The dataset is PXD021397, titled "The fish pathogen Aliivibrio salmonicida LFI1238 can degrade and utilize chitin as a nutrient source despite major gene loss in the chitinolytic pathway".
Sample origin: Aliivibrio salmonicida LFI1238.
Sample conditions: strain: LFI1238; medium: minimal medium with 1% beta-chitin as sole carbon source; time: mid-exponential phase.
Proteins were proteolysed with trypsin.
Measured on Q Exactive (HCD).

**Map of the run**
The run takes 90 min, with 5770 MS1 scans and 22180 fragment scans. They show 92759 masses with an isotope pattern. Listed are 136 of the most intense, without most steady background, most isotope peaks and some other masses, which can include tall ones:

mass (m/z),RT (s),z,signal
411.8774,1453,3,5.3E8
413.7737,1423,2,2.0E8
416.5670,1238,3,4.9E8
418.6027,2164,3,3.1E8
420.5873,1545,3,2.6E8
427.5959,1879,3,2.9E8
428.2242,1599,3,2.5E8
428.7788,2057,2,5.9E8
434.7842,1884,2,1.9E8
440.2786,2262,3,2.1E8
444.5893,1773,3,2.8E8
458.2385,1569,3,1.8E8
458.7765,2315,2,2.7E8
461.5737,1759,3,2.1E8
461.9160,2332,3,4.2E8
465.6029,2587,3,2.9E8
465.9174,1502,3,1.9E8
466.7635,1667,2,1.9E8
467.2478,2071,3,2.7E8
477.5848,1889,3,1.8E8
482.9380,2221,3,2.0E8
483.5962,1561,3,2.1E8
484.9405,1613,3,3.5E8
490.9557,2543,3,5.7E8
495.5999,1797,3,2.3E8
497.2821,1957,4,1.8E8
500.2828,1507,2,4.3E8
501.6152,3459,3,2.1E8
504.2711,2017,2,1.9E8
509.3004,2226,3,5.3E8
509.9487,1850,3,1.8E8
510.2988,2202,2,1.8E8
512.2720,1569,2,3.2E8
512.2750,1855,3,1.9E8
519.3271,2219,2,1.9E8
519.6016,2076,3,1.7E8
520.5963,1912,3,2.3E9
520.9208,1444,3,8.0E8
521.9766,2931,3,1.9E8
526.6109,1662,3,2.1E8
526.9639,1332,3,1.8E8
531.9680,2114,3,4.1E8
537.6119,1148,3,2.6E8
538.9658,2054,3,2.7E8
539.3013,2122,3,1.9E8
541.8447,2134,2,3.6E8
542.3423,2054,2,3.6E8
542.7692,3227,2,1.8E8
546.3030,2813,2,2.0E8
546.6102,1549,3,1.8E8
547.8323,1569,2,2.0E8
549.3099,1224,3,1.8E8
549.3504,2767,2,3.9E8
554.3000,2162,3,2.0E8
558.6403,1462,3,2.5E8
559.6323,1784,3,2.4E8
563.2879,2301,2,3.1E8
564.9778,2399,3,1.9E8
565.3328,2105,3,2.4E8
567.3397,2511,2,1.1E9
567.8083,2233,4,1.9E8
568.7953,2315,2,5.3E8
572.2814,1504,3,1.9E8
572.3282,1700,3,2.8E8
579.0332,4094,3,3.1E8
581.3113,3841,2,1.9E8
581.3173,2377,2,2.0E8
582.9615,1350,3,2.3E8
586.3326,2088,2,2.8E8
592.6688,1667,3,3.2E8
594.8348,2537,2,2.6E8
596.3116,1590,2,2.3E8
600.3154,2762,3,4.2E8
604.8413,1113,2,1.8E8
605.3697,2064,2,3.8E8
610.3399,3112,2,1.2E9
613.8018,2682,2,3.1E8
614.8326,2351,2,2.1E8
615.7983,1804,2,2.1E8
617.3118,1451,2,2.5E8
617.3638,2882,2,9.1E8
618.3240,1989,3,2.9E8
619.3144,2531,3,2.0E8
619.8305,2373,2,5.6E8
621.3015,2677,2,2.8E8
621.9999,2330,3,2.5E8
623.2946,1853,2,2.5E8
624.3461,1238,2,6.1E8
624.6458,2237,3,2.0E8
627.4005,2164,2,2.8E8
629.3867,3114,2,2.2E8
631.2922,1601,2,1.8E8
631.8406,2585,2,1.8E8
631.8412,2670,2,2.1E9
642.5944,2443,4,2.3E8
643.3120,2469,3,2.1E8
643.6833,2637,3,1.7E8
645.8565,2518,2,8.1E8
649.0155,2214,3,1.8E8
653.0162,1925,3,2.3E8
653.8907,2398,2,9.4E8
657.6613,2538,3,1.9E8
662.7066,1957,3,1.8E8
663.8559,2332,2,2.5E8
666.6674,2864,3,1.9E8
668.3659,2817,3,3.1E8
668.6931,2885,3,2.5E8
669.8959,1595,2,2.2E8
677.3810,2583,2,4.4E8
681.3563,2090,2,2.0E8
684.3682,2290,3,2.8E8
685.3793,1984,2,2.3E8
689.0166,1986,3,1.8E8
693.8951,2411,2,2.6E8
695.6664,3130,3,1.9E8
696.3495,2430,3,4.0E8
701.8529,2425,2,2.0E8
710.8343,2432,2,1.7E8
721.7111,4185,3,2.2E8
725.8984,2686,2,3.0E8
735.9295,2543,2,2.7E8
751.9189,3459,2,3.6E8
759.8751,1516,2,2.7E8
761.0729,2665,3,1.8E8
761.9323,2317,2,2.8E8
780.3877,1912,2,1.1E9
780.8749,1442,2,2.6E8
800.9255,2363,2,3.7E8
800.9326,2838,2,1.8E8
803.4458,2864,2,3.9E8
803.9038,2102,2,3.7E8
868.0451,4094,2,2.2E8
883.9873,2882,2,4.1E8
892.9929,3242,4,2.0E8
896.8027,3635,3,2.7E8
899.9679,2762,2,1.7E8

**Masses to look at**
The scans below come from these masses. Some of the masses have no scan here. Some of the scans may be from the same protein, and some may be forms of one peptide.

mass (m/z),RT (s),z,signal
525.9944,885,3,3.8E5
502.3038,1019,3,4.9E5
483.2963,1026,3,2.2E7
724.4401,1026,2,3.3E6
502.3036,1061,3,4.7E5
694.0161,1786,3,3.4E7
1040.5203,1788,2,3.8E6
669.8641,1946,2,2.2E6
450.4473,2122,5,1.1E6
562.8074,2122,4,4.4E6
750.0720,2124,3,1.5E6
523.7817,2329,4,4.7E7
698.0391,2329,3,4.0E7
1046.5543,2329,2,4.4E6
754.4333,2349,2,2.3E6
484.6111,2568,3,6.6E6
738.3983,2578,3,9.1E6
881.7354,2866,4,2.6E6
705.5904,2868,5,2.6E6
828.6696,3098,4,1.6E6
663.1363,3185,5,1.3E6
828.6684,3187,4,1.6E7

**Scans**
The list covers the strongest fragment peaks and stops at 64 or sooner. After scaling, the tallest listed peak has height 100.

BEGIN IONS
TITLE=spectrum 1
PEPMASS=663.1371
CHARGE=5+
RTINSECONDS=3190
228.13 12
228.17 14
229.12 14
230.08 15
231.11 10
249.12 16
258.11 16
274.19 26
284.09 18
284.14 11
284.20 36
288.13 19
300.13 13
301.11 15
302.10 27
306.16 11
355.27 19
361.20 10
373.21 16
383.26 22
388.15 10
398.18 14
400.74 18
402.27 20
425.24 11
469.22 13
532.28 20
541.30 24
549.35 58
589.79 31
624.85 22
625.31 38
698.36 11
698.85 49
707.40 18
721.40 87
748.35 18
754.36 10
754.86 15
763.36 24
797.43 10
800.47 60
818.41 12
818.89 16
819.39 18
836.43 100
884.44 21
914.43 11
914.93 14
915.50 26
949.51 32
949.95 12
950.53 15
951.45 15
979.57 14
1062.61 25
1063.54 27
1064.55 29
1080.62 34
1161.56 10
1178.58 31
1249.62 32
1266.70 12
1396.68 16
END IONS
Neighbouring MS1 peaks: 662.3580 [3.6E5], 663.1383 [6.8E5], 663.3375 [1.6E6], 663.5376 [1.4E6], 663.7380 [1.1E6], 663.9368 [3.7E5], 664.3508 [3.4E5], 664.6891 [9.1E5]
Top candidate: LGIVKPWNATWFASSQEFADNLDGDFKVR (almost certain)
From: Small ribosomal subunit protein uS3 (rpsC, B6EPT1)
Identified fragments:
- 836.43: y7
- 721.40: y6
- 549.35: y4
- 698.85: y12^2
- 625.31: y11^2
- 284.20: b3
- 1080.62: b10
- 949.51: y8
- 1249.62: y11
- 1178.58: y10
- 589.79: y10^2
- 274.19: y2
- 1062.61: b10-18
- 763.36: y13^2
- 624.85: b11-18^2
- 383.26: b4
- 532.28: y9^2
- 288.13: TW internal
- 355.27: a4
- 819.39: y14-17^2+i
- 258.11: QE internal
- 1396.68: y12
- 818.89: y14-17^2
- 301.11: ADN internal
- 754.86: y13-18^2+i
- 230.08: DN internal
- 228.17: VK internal
- 979.57: b9
- 229.12: LD internal
- 398.18: PWN internal
- 914.93: y16^2+i
- 469.22: PWNA internal
- 228.13: NL internal
- 949.95: y17^2
- 1266.70: b11
- 818.41: y7-18
- 284.14: PW internal
- 914.43: y16^2
- 754.36: y13-18^2
- 361.20: y6^2
- 1161.56: y10-17

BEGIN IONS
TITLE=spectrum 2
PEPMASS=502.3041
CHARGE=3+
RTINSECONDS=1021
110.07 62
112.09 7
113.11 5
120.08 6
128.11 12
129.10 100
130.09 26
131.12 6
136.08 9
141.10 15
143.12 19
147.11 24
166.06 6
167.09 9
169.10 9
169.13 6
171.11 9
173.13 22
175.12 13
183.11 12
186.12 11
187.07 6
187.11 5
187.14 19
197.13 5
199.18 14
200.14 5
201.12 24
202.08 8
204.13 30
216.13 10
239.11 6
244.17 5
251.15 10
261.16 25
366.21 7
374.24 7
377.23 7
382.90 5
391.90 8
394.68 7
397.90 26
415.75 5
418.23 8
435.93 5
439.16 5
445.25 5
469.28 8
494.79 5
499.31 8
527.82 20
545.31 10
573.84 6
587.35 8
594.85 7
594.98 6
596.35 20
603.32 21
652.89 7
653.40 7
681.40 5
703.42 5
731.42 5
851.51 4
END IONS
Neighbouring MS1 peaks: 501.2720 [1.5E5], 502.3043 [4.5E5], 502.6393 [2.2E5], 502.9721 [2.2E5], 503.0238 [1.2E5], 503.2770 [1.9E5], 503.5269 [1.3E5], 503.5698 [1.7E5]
Top candidate: VTIH[+57.0215]TARPGVVIGK (about even)
From: Small ribosomal subunit protein uS3 (rpsC, B6EPT1), if the peptide is right
Identified fragments:
- 129.10: y1-18
- 110.07: Imm-H
- 204.13: y2
- 397.90: y11^3
- 130.09: y1-17
- 147.11: y1
- 201.12: b2
- 173.13: a2
- 596.35: y11^2
- 183.11: b2-18
- 186.12: y2-18
- 545.31: b10^2
- 469.28: y13^3
- 587.35: y11-18^2
- 499.31: y10^2
- 594.85: b11^2
- 653.40: y12^2+i
- 652.89: y12^2
- 112.09: Imm-R-17
- 187.11: y2-17
- 703.42: y13^2

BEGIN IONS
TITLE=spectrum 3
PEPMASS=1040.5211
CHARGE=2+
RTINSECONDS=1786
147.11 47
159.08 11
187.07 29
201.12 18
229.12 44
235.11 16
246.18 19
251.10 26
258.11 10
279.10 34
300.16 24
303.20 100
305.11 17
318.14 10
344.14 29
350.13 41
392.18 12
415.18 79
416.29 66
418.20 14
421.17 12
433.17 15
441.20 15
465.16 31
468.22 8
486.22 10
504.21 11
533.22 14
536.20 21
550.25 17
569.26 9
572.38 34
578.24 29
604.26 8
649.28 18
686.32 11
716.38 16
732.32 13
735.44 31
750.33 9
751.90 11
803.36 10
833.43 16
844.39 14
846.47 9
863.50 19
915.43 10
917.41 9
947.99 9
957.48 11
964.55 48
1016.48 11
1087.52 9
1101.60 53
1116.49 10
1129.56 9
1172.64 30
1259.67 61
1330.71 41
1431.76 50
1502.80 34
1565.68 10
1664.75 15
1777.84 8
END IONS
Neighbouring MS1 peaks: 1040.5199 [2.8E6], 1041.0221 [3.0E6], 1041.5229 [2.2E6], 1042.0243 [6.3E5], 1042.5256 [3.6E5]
Top candidate: ADIDYATASAHTQYGVIGVK (almost certain)
From: Small ribosomal subunit protein uS3 (rpsC, B6EPT1)
Identified fragments:
- 303.20: y3
- 415.18: b4
- 416.29: y4
- 1259.67: y12
- 1101.60: y10
- 1431.76: y14
- 964.55: y9
- 147.11: y1
- 229.12: DI internal
- 1330.71: y13
- 350.13: DYA internal
- 279.10: DY internal
- 572.38: y6
- 1502.80: y15
- 735.44: y7
- 1172.64: y11
- 187.07: b2
- 578.24: b5
- 344.14: DID internal
- 251.10: DY-28 internal
- 300.16: b3
- 863.50: y8
- 246.18: y2
- 201.12: DI-28 internal
- 649.28: b6
- 550.25: a5
- 235.11: YA internal
- 716.38: y14^2
- 833.43: y16^2
- 1664.75: b16
- 732.32: b7-18
- 392.18: IDY internal
- 159.08: a2
- 751.90: y15^2
- 803.36: b8-18
- 1565.68: b15
- 1116.49: b11
- 846.47: y8-17
- 750.33: b7
- 1777.84: b17

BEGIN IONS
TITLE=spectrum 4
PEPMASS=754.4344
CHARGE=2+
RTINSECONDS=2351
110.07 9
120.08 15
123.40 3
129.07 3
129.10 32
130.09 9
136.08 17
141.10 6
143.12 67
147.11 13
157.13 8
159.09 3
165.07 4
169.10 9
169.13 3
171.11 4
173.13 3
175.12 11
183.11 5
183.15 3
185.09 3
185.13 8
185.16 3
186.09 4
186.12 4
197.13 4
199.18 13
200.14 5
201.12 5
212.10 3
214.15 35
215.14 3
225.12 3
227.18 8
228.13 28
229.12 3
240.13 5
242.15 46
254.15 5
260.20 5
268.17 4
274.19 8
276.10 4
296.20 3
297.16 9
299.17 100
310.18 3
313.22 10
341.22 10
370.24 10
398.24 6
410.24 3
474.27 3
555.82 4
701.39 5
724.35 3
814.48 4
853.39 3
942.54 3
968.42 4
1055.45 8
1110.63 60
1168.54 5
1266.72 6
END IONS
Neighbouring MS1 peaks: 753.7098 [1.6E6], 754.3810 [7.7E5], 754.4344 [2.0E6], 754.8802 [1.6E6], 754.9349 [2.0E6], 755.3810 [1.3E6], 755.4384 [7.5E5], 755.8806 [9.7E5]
Top candidate: [+57.0215]-IAGVPAQINIAEVR (highly likely)
From: Small ribosomal subunit protein uS3 (rpsC, B6EPT1)
Identified fragments:
- 299.17: b3
- 143.12: a1
- 1110.63: y10
- 242.15: b2
- 214.15: a2
- 228.13: IN internal
- 175.12: y1
- 370.24: a4
- 341.22: INI internal
- 297.16: PAQ internal
- 169.10: PA internal
- 274.19: y2
- 185.13: IA internal
- 157.13: IA-28 internal
- 1266.72: y12
- 141.10: PA-28 internal
- 398.24: b4
- 200.14: IN-28 internal
- 701.39: y6
- 201.12: EV-28 internal
- 254.15: GVP internal
- 268.17: VPA internal
- 814.48: y7
- 197.13: VP internal
- 171.11: b1
- 555.82: y10^2
- 229.12: EV internal
- 474.27: y4
- 129.07: AG internal
- 410.24: PAQI internal
- 942.54: y8
- 169.13: VP-28 internal

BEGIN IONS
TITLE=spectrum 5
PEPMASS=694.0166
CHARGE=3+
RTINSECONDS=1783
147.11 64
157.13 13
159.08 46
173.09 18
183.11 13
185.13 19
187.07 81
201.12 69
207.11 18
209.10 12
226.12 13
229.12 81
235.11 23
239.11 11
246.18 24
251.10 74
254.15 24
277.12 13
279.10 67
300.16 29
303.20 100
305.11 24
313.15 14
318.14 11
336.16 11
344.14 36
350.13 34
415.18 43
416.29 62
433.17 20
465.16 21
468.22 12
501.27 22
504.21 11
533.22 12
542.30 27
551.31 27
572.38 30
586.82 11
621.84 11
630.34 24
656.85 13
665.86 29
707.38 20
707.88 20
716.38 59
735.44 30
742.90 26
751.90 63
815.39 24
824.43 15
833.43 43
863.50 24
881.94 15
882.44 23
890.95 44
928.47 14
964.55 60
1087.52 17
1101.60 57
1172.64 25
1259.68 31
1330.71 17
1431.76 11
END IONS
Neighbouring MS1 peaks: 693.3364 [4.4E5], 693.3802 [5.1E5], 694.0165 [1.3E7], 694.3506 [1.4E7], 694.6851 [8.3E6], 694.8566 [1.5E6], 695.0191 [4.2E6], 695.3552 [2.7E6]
Same neutral mass as scan 3, in a different charge state and at about the same time. The peaks in common include scan 3's y10, y11, y12, y13, y14, y14^2, y15^2 and y16^2.
Top candidate: ADIDYATASAHTQYGVIGVK (almost certain)
From: Small ribosomal subunit protein uS3 (rpsC, B6EPT1)
Identified fragments:
- 303.20: y3
- 229.12: DI internal
- 187.07: b2
- 251.10: DY-28 internal
- 201.12: DI-28 internal
- 279.10: DY internal
- 147.11: y1
- 751.90: y15^2
- 416.29: y4
- 964.55: y9
- 716.38: y14^2
- 1101.60: y10
- 159.08: a2
- 890.95: y17^2
- 833.43: y16^2
- 415.18: b4
- 344.14: DID internal
- 350.13: DYA internal
- 1259.68: y12
- 735.44: y7
- 572.38: y6
- 665.86: y13^2
- 300.16: b3
- 542.30: y10-18^2
- 551.31: y10^2
- 742.90: y15-18^2
- 1172.64: y11
- 863.50: y8
- 246.18: y2
- 630.34: y12^2
- 882.44: y17-17^2
- 235.11: YA internal
- 707.88: y14-18^2+i
- 707.38: y14-18^2
- 207.11: YA-28 internal
- 173.09: AT internal
- 1330.71: y13
- 881.94: y17-18^2
- 824.43: y16-18^2
- 656.85: y13-18^2
- 209.10: AH internal
- 1431.76: y14
- 586.82: y11^2
- 239.11: HT internal
- 318.14: YAT-18 internal
- 336.16: YAT internal

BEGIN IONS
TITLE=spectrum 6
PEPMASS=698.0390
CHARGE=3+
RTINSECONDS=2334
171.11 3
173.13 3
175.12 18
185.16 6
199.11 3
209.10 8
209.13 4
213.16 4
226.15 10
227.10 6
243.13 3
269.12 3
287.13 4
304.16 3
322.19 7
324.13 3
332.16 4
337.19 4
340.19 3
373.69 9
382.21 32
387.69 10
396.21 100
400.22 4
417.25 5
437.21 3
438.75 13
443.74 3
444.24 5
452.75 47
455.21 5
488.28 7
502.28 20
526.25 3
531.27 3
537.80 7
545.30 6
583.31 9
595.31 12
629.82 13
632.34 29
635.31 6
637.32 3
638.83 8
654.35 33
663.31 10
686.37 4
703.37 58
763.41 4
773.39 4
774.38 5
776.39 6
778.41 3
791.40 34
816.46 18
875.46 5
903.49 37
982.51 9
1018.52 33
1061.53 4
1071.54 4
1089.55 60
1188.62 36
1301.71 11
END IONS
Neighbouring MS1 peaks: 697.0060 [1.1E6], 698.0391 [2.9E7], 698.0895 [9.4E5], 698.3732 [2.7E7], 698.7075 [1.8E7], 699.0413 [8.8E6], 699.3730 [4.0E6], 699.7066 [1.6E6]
Top candidate: KPELDAHLVADSIASQLER (almost certain)
From: Small ribosomal subunit protein uS3 (rpsC, B6EPT1)
Identified fragments:
- 396.21: b7^2
- 1089.55: y10
- 703.37: y6
- 452.75: b8^2
- 903.49: y8
- 1188.62: y11
- 791.40: b7
- 1018.52: y9
- 654.35: b6
- 632.34: y5
- 502.28: b9^2
- 175.12: y1
- 816.46: y7
- 629.82: b12-18^2
- 595.31: b11^2
- 1301.71: y12
- 663.31: PELDAH internal
- 387.69: b7-17^2
- 226.15: b2
- 583.31: b5
- 982.51: y18^2
- 209.10: AH internal
- 638.83: b12^2
- 537.80: b10^2
- 322.19: AHL internal
- 545.30: y4
- 227.10: PE internal
- 185.16: LV-28 internal
- 455.21: PELD internal
- 444.24: b8-17^2
- 774.38: b7-17
- 417.25: y3
- 209.13: y3^2
- 287.13: y2-17
- 213.16: LV internal
- 763.41: a7
- 337.19: b3-18
- 1071.54: y10-18
- 773.39: b7-18
- 400.22: y3-17
- 686.37: b13-18^2
- 637.32: b6-17
- 171.11: VA internal
- 304.16: y2
- 340.19: PEL internal
- 526.25: PELDA internal
- 199.11: PE-28 internal
- 437.21: LDAH internal
- 443.74: b8-18^2
- 324.13: DAH internal
- 243.13: EL internal

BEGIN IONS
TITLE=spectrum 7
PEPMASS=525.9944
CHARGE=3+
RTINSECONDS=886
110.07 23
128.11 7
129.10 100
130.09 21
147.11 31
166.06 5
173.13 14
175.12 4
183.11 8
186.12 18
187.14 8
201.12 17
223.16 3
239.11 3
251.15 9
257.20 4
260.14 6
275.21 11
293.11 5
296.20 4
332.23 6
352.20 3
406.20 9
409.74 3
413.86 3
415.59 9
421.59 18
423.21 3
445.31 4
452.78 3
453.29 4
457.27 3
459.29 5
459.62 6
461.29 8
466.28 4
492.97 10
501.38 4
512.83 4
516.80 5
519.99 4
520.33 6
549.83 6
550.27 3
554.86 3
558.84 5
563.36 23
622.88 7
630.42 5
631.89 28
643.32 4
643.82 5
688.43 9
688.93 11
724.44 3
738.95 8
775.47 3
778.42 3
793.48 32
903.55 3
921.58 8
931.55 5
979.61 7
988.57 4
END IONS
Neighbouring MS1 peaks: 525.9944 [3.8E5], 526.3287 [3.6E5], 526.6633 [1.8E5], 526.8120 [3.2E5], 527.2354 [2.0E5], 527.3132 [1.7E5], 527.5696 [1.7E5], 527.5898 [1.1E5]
Top candidate: VTIHTARPGVVIGKK (almost certain)
From: Small ribosomal subunit protein uS3 (rpsC, B6EPT1)
Identified fragments:
- 129.10: y1-18
- 147.11: y1
- 631.89: y12^2
- 110.07: Imm-H
- 563.36: y11^2
- 130.09: y1-17
- 421.59: y12^3
- 201.12: b2
- 173.13: a2
- 688.93: y13^2+i
- 275.21: y2
- 492.97: y14^3
- 688.43: y13^2
- 183.11: b2-18
- 738.95: y14^2
- 622.88: b12^2
- 332.23: y3
- 520.33: prec-18^3+i
- 459.62: y13^3+i
- 459.29: y13^3
- 516.80: b10^2
- 519.99: prec-18^3
- 445.31: y4
- 512.83: y10^2
- 296.20: b3-18
- 257.20: y2-18
- 352.20: TIH internal

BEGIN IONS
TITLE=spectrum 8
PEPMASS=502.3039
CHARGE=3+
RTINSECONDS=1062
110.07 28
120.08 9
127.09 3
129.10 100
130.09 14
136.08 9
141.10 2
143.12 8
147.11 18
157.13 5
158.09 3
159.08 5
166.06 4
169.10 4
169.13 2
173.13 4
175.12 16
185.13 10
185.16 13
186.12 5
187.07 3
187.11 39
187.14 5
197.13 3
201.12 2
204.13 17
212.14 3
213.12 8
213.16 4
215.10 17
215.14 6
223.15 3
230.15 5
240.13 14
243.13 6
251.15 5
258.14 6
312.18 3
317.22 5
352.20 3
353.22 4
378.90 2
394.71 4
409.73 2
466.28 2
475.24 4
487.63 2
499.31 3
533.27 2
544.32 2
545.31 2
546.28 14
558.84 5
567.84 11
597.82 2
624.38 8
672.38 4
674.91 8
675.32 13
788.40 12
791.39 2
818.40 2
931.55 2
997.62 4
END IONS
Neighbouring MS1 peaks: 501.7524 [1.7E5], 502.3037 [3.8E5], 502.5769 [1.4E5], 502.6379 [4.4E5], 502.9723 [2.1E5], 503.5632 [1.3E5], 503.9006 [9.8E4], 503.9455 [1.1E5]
Top candidate: [+57.0215]-VTIHTARPGVVIGK (highly likely)
From: Small ribosomal subunit protein uS3 (rpsC, B6EPT1)
Identified fragments:
- 129.10: a1
- 187.11: y2-17
- 110.07: Imm-H
- 147.11: y1
- 204.13: y2
- 240.13: b2-18
- 130.09: y1-17
- 185.16: VI-28 internal
- 567.84: y11^2
- 674.91: y13^2
- 624.38: y12^2
- 258.14: b2
- 215.14: TI internal
- 317.22: y3
- 230.15: a2
- 186.12: y2-18
- 187.14: TI-28 internal
- 251.15: IH internal
- 558.84: y11-18^2
- 997.62: y10
- 213.16: VI internal
- 353.22: b3-18
- 499.31: y10^2
- 197.13: TI-18 internal
- 223.15: IH-28 internal
- 352.20: TIH internal
- 378.90: y11^3
- 409.73: b7-18^2
- 545.31: b10^2

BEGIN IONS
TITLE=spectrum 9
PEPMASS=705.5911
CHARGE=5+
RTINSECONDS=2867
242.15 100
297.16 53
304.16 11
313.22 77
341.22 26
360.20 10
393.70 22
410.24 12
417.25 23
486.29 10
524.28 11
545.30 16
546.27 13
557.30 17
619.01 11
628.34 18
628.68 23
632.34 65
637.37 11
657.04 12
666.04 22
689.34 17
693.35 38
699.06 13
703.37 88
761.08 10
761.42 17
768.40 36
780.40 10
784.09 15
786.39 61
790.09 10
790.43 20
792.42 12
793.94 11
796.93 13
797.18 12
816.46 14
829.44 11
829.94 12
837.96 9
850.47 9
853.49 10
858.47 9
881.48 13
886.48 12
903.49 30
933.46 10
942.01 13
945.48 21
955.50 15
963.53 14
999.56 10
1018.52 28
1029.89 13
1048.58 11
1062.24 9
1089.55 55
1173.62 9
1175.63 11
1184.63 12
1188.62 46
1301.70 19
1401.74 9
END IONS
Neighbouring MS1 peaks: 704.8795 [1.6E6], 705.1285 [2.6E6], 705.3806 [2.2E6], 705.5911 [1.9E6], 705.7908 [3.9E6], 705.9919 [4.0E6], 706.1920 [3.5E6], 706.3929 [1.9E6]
Relative to scan 6, the neutral mass is about 1431.82 Da heavier. Shared peaks include scan 6's y5, y6, y7, y8, y9, y10, y11 and y12.
Top candidate: IAGVPAQINIAEVRKPELDAHLVADSIASQLER (highly likely)
From: Small ribosomal subunit protein uS3 (rpsC, B6EPT1)
Identified fragments:
- 242.15: b3
- 703.37: y6
- 313.22: a4
- 632.34: y5
- 1089.55: y10
- 297.16: PAQ internal
- 1188.62: y11
- 903.49: y8
- 1018.52: y9
- 341.22: b4
- 417.25: y3
- 1301.70: y12
- 545.30: y4
- 816.46: y7
- 410.24: PAQI internal
- 637.37: b7
- 304.16: y2
- 524.28: PAQIN internal
- 999.56: b19-17^2

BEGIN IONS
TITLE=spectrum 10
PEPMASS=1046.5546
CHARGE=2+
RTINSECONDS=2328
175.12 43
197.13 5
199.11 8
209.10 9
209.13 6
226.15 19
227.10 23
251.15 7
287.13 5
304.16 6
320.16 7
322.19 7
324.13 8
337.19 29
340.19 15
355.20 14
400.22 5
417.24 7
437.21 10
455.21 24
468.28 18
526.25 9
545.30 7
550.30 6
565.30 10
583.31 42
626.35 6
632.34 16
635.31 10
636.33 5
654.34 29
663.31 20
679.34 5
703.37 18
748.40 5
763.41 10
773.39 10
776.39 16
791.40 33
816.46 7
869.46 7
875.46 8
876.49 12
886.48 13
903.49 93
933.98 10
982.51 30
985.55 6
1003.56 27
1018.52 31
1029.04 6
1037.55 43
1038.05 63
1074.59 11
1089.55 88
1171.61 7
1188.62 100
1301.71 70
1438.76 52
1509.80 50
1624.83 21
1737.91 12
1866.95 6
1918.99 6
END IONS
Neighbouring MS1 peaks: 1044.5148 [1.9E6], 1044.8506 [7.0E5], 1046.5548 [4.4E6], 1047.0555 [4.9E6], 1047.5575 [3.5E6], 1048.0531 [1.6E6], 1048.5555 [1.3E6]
The same neutral mass as scan 6, at another charge and at about the same time. Shared peaks include that scan's y6, y7, y8, y9, y10, y11, y12 and y18^2.
Top candidate: KPELDAHLVADSIASQLER (almost certain)
From: Small ribosomal subunit protein uS3 (rpsC, B6EPT1)
Identified fragments:
- 1188.62: y11
- 903.49: y8
- 1089.55: y10
- 1301.71: y12
- 1038.05: prec-17^2
- 1438.76: y13
- 1509.80: y14
- 175.12: y1
- 1037.55: prec-18^2
- 583.31: b5
- 791.40: b7
- 1018.52: y9
- 982.51: y18^2
- 337.19: b3-18
- 654.34: b6
- 1003.56: b9
- 455.21: PELD internal
- 227.10: PE internal
- 1624.83: y15
- 663.31: PELDAH internal
- 226.15: b2
- 468.28: b4
- 703.37: y6
- 632.34: y5
- 340.19: PEL internal
- 355.20: b3
- 886.48: b8-18
- 1737.91: y16
- 1074.59: b10
- 773.39: b7-18
- 763.41: a7
- 565.30: b5-18
- 933.98: y17^2
- 437.21: LDAH internal
- 209.10: AH internal
- 526.25: PELDA internal
- 199.11: PE-28 internal
- 324.13: DAH internal
- 322.19: AHL internal
- 816.46: y7
- 545.30: y4
- 1171.61: b11-18
- 417.24: y3
- 251.15: HL internal
- 869.46: y16^2
- 209.13: b2-17
- 1866.95: y17
- 985.55: b9-18
- 304.16: y2
- 626.35: a6
- 400.22: y3-17
- 636.33: b6-18
- 287.13: y2-17

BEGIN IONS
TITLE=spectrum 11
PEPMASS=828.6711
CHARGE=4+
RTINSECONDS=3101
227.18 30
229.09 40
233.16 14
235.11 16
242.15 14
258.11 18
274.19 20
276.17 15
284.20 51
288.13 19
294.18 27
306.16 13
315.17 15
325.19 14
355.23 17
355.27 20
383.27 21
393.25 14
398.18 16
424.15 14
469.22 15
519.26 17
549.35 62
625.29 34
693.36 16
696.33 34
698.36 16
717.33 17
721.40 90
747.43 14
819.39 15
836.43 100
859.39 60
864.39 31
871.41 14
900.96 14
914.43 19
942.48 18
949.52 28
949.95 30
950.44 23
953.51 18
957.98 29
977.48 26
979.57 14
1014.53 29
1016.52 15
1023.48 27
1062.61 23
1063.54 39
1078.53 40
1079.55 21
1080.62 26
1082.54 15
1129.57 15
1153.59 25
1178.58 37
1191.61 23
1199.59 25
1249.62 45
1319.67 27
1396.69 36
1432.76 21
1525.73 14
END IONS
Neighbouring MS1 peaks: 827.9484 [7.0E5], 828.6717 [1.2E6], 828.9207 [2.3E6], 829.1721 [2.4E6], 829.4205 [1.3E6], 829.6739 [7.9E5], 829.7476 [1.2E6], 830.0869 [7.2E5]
Same neutral mass as scan 1, in a different charge state. Recurring here: that scan's y6, y7, y8, y10, y11, y12, y16^2 and y17^2.
Top candidate: LGIVKPWNATWFASSQEFADNLDGDFKVR (almost certain)
From: Small ribosomal subunit protein uS3 (rpsC, B6EPT1)
Identified fragments:
- 836.43: y7
- 721.40: y6
- 549.35: y4
- 284.20: b3
- 1249.62: y11
- 1063.54: y9
- 1178.58: y10
- 1396.69: y12
- 949.95: y17^2
- 949.52: y8
- 1023.48: y18^2
- 1080.62: b10
- 1062.61: b10-18
- 383.27: b4
- 355.27: a4
- 274.19: y2
- 288.13: TW internal
- 914.43: y16^2
- 258.11: QE internal
- 398.18: PWN internal
- 819.39: y7-17
- 469.22: PWNA internal
- 1525.73: y13
- 979.57: b9

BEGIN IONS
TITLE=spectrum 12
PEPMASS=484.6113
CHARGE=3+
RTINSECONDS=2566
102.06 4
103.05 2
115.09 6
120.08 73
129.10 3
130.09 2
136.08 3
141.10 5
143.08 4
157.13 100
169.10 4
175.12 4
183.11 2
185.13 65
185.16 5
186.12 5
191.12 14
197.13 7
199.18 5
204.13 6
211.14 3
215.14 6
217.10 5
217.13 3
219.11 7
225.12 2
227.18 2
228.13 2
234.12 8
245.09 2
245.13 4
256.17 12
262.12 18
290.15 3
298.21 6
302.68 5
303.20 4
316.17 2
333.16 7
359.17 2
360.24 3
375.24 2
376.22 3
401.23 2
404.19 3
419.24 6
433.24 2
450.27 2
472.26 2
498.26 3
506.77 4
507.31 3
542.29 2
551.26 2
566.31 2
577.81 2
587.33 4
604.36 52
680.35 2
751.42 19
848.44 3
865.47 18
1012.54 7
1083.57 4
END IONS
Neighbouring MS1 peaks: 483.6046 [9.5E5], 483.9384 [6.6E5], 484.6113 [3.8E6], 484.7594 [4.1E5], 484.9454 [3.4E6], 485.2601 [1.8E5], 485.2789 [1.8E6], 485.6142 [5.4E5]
Top candidate: none found

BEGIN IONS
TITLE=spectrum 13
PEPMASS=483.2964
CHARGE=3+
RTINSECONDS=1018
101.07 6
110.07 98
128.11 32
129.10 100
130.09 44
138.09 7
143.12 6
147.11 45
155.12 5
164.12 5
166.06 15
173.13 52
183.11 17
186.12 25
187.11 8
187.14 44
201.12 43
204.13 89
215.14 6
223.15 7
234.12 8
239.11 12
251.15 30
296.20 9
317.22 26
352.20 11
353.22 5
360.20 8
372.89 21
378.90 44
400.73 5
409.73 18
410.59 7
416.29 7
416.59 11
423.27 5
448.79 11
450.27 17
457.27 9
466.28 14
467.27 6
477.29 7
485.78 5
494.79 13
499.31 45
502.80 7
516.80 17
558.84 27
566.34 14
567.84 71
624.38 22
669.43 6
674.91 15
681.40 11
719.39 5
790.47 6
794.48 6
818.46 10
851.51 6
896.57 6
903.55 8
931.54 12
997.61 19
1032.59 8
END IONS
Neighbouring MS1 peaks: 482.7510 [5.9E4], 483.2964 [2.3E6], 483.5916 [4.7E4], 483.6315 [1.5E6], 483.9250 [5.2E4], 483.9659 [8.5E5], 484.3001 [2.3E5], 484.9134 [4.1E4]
Compared with scan 8, the neutral mass is about 57.02 Da lighter. Shared peaks include that scan's y2, y3, y10, y10^2, y11^2, y11^3, y12^2 and y13^2. Moved by the same mass, divided by the ion's charge: scan 8's b2 to 201.12, b10^2 to 516.80.
Top candidate: VTIHTARPGVVIGK (almost certain)
From: Small ribosomal subunit protein uS3 (rpsC, B6EPT1)
Identified fragments:
- 129.10: y1-18
- 110.07: Imm-H
- 204.13: y2
- 567.84: y11^2
- 173.13: a2
- 499.31: y10^2
- 147.11: y1
- 130.09: y1-17
- 378.90: y11^3
- 187.14: TI-28 internal
- 201.12: b2
- 251.15: IH internal
- 558.84: y11-18^2
- 317.22: y3
- 186.12: y2-18
- 624.38: y12^2
- 997.61: y10
- 516.80: b10^2
- 183.11: b2-18
- 450.27: y13^3
- 674.91: y13^2
- 566.34: b11^2
- 239.11: HT internal
- 416.59: y12^3
- 448.79: y9^2
- 352.20: TIH internal
- 296.20: b3-18
- 1032.59: b10
- 187.11: y2-17
- 477.29: prec-18^3
- 416.29: y4
- 223.15: IH-28 internal
- 669.43: y7
- 467.27: b9^2
- 215.14: TI internal
- 896.57: y9
- 353.22: PGVV internal

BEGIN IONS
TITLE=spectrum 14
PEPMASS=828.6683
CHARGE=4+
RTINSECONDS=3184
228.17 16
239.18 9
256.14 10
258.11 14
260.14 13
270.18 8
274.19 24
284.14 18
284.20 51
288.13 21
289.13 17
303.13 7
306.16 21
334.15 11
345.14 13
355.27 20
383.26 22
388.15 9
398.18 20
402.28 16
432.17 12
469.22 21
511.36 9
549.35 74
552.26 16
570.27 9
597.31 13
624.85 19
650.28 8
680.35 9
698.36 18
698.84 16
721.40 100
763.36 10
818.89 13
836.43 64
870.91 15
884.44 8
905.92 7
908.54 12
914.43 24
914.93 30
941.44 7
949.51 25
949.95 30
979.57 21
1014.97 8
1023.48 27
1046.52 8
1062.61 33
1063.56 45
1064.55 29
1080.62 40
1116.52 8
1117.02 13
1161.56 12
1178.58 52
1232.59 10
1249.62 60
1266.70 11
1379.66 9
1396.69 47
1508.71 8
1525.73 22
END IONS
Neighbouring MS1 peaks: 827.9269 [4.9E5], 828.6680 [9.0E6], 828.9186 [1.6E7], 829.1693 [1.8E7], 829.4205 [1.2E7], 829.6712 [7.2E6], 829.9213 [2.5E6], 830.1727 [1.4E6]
Same neutral mass as scan 1, in a different charge state and at about the same time. Recurring here: scan 1's y8, y10, y11, y12, y12^2, y13^2, y16^2 and y17^2.
Top candidate: LGIVKPWNATWFASSQEFADNLDGDFKVR (almost certain)
From: Small ribosomal subunit protein uS3 (rpsC, B6EPT1)
Identified fragments:
- 721.40: y6
- 549.35: y4
- 836.43: y7
- 1249.62: y11
- 1178.58: y10
- 284.20: b3
- 1396.69: y12
- 1063.56: y9
- 1080.62: b10
- 1062.61: b10-18
- 914.93: y16^2+i
- 949.95: y17^2
- 1023.48: y18^2
- 949.51: y8
- 274.19: y2
- 914.43: y16^2
- 383.26: b4
- 1525.73: y13
- 469.22: PWNA internal
- 979.57: b9
- 306.16: WF-28 internal
- 288.13: TW internal
- 355.27: a4
- 398.18: PWN internal
- 624.85: b11-18^2
- 284.14: PW internal
- 228.17: VK internal
- 698.84: y12^2
- 402.28: y3
- 870.91: y15^2
- 258.11: QE internal
- 260.14: TW-28 internal
- 345.14: SQE internal
- 818.89: y14-17^2
- 1117.02: y19^2+i
- 908.54: b8
- 432.17: SSQE internal
- 1161.56: y10-17
- 334.15: WF internal
- 1266.70: b11
- 256.14: PW-28 internal
- 1232.59: y11-17
- 763.36: y13^2
- 511.36: b5
- 570.27: PWNAT internal
- 1379.66: y12-17
- 1116.52: y19^2
- 1046.52: b28^3
- 1014.97: y18-17^2
- 1508.71: y13-17
- 270.18: GIV internal
- 941.44: y17-17^2
- 905.92: y16-17^2
- 303.13: SSQ internal

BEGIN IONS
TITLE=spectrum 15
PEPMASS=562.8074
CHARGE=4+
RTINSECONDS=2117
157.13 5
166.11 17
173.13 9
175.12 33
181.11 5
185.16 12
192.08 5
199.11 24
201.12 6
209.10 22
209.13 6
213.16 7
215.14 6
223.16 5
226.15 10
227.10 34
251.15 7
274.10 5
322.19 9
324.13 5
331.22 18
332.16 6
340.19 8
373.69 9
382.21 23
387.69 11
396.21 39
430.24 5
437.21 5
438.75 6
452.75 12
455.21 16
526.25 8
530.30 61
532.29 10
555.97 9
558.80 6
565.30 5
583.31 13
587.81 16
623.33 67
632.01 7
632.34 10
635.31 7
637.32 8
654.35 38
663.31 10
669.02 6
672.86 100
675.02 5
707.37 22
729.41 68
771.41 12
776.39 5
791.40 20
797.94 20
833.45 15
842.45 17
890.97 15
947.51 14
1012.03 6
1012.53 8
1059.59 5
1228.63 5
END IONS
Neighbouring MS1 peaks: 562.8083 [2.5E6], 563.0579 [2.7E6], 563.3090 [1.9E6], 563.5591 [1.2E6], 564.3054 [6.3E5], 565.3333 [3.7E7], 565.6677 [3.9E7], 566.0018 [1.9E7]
Relative to scan 6, the neutral mass is about 156.11 Da heavier. Recurring here: scan 6's b2, b5, b6, b7, b7^2, b8^2 and y1. Moved by the same mass: that scan's y8 to 1059.59 (y9 here).
Top candidate: KPELDAHLVADSIASQLERR (almost certain)
From: Small ribosomal subunit protein uS3 (rpsC, B6EPT1)
Identified fragments:
- 672.86: y12^2
- 729.41: y13^2
- 623.33: y11^2
- 530.30: y9^2
- 396.21: b7^2
- 654.35: b6
- 227.10: PE internal
- 175.12: y1
- 199.11: PE-28 internal
- 707.37: y19^3
- 209.10: AH internal
- 791.40: b7
- 797.94: y14^2
- 331.22: y2
- 842.45: y7-17
- 166.11: y2^2
- 455.21: PELD internal
- 587.81: y10^2
- 833.45: y15^2
- 890.97: y16^2
- 947.51: y17^2
- 583.31: b5
- 185.16: LV-28 internal
- 452.75: b8^2
- 771.41: y6-17
- 387.69: b7-17^2
- 632.34: y17^3+i
- 226.15: b2
- 663.31: PELDAH internal
- 532.29: y14^3
- 555.97: y15^3
- 322.19: AHL internal
- 173.13: SI-28 internal
- 1012.53: y18^2+i
- 340.19: PEL internal
- 526.25: PELDA internal
- 637.32: b6-17
- 251.15: HL internal
- 632.01: y17^3
- 213.16: LV internal
- 201.12: SI internal
- 209.13: b2-17
- 1012.03: y18^2
- 1059.59: y9
- 437.21: LDAH internal
- 181.11: AH-28 internal
- 675.02: y18^3
- 430.24: y7^2
- 223.16: HL-28 internal
- 324.13: DAH internal
- 274.10: ADS internal
- 565.30: b5-18
- 1228.63: y11-17

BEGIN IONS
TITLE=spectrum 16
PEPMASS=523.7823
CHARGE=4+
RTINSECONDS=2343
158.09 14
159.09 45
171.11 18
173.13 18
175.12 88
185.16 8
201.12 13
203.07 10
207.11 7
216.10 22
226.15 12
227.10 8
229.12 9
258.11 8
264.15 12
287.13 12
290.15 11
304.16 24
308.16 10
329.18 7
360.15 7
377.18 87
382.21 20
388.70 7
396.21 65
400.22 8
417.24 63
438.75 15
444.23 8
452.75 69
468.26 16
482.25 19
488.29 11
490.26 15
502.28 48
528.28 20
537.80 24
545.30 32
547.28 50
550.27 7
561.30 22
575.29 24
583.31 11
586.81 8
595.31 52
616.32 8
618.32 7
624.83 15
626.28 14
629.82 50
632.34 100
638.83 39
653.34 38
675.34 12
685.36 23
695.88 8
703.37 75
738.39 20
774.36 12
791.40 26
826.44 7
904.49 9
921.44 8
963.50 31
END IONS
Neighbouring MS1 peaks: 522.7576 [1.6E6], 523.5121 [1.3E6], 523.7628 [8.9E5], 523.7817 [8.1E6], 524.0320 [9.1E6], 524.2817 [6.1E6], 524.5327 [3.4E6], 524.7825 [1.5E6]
The same neutral mass as scan 6, at another charge and at about the same time. Shared peaks include scan 6's b11^2, b12^2, y1, y2, y3, y4, y5 and y6.
Top candidate: KPELDAHLVADSIASQLER (almost certain)
From: Small ribosomal subunit protein uS3 (rpsC, B6EPT1)
Identified fragments:
- 632.34: y5
- 175.12: y1
- 703.37: y6
- 452.75: b8^2
- 396.21: b7^2
- 417.24: y3
- 595.31: b11^2
- 629.82: b12-18^2
- 502.28: b9^2
- 638.83: b12^2
- 545.30: y4
- 791.40: b7
- 304.16: y2
- 537.80: b10^2
- 685.36: y6-18
- 216.10: SQ internal
- 528.28: y4-17
- 171.11: VA internal
- 173.13: SI-28 internal
- 158.09: y1-17
- 201.12: SI internal
- 264.15: y4-18^2
- 226.15: b2
- 287.13: y2-17
- 583.31: b5
- 203.07: DS internal
- 308.16: y5-17^2
- 904.49: b8
- 400.22: y3-17
- 444.23: b8-17^2
- 227.10: PE internal
- 586.81: b11-17^2
- 329.18: SQL internal
Likely co-fragmented peptide: LDLDRVNHWVGLGAGLSDR (4+, m/z 524.03): b2 229.12, y2 290.15, y3 377.18, y4 490.26, y5 547.28, y6 618.32, y7 675.34, b7 826.44, b8 963.50

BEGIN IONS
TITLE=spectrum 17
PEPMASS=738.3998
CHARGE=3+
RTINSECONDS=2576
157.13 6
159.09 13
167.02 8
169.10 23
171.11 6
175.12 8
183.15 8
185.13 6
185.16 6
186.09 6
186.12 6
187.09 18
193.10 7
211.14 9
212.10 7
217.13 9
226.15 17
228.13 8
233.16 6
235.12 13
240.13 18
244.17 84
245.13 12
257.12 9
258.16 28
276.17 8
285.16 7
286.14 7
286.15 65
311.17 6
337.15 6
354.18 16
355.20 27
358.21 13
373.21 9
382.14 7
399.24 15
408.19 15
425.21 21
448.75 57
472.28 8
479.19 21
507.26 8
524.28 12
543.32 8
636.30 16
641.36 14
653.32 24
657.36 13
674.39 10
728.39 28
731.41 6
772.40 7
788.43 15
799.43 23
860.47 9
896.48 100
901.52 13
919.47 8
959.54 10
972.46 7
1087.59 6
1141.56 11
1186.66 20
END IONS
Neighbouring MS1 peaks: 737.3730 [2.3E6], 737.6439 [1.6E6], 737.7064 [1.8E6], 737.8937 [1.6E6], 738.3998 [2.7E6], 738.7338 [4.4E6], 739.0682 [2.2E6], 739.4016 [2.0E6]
Top candidate: VWIFKGEVLGGMPAANAVEPK (almost certain)
From: Small ribosomal subunit protein uS3 (rpsC, B6EPT1)
Identified fragments:
- 896.48: y9
- 244.17: y2
- 286.15: b2
- 448.75: y9^2
- 728.39: y7
- 258.16: a2
- 355.20: y3-18
- 169.10: PA internal
- 799.43: y8
- 425.21: PAANA internal
- 1186.66: b11
- 240.13: PAA internal
- 226.15: y2-18
- 354.18: PAAN internal
- 399.24: b3
- 657.36: y6
- 159.09: Imm-W
- 524.28: PAANAV internal
- 1141.56: y12
- 959.54: b8
- 257.12: AAN internal
- 860.47: b7
- 373.21: y3
- 472.28: y4
- 276.17: FK internal
- 543.32: y5
- 228.13: LGG internal
- 286.14: GEV internal
- 285.16: NAV internal
- 186.12: KG internal
- 186.09: AN internal
- 171.11: LG internal

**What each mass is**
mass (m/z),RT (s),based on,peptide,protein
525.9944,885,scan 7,VTIHTARPGVVIGKK,rpsC
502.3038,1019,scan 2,VTIH[+57.0215]TARPGVVIGK (uncertain),"rpsC, if the peptide is right"
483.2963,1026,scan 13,VTIHTARPGVVIGK,rpsC
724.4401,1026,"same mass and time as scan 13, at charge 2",VTIHTARPGVVIGK,rpsC
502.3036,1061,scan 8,[+57.0215]-VTIHTARPGVVIGK,rpsC
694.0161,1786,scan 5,ADIDYATASAHTQYGVIGVK,rpsC
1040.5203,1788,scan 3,ADIDYATASAHTQYGVIGVK,rpsC
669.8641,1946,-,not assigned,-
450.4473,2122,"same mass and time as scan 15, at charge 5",KPELDAHLVADSIASQLERR,rpsC
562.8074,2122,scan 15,KPELDAHLVADSIASQLERR,rpsC
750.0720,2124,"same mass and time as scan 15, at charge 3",KPELDAHLVADSIASQLERR,rpsC
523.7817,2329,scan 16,KPELDAHLVADSIASQLER,rpsC
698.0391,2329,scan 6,KPELDAHLVADSIASQLER,rpsC
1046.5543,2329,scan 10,KPELDAHLVADSIASQLER,rpsC
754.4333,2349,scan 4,[+57.0215]-IAGVPAQINIAEVR,rpsC
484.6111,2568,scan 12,not assigned,-
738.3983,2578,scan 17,VWIFKGEVLGGMPAANAVEPK,rpsC
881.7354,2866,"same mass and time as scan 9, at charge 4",IAGVPAQINIAEVRKPELDAHLVADSIASQLER,rpsC
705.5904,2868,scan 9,IAGVPAQINIAEVRKPELDAHLVADSIASQLER,rpsC
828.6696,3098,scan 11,LGIVKPWNATWFASSQEFADNLDGDFKVR,rpsC
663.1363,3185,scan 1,LGIVKPWNATWFASSQEFADNLDGDFKVR,rpsC
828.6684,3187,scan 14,LGIVKPWNATWFASSQEFADNLDGDFKVR,rpsC

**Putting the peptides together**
- Scans 1, 3, 4, 5, 6, 7, 8, 9, 10, 11, 13, 14, 15, 16 and 17: 9 peptides of Small ribosomal subunit protein uS3 (rpsC, B6EPT1). These scans cover residues 12-40, 66-80, 94-127 and 180-220 of its 232 residues. Scan 2 may belong here too.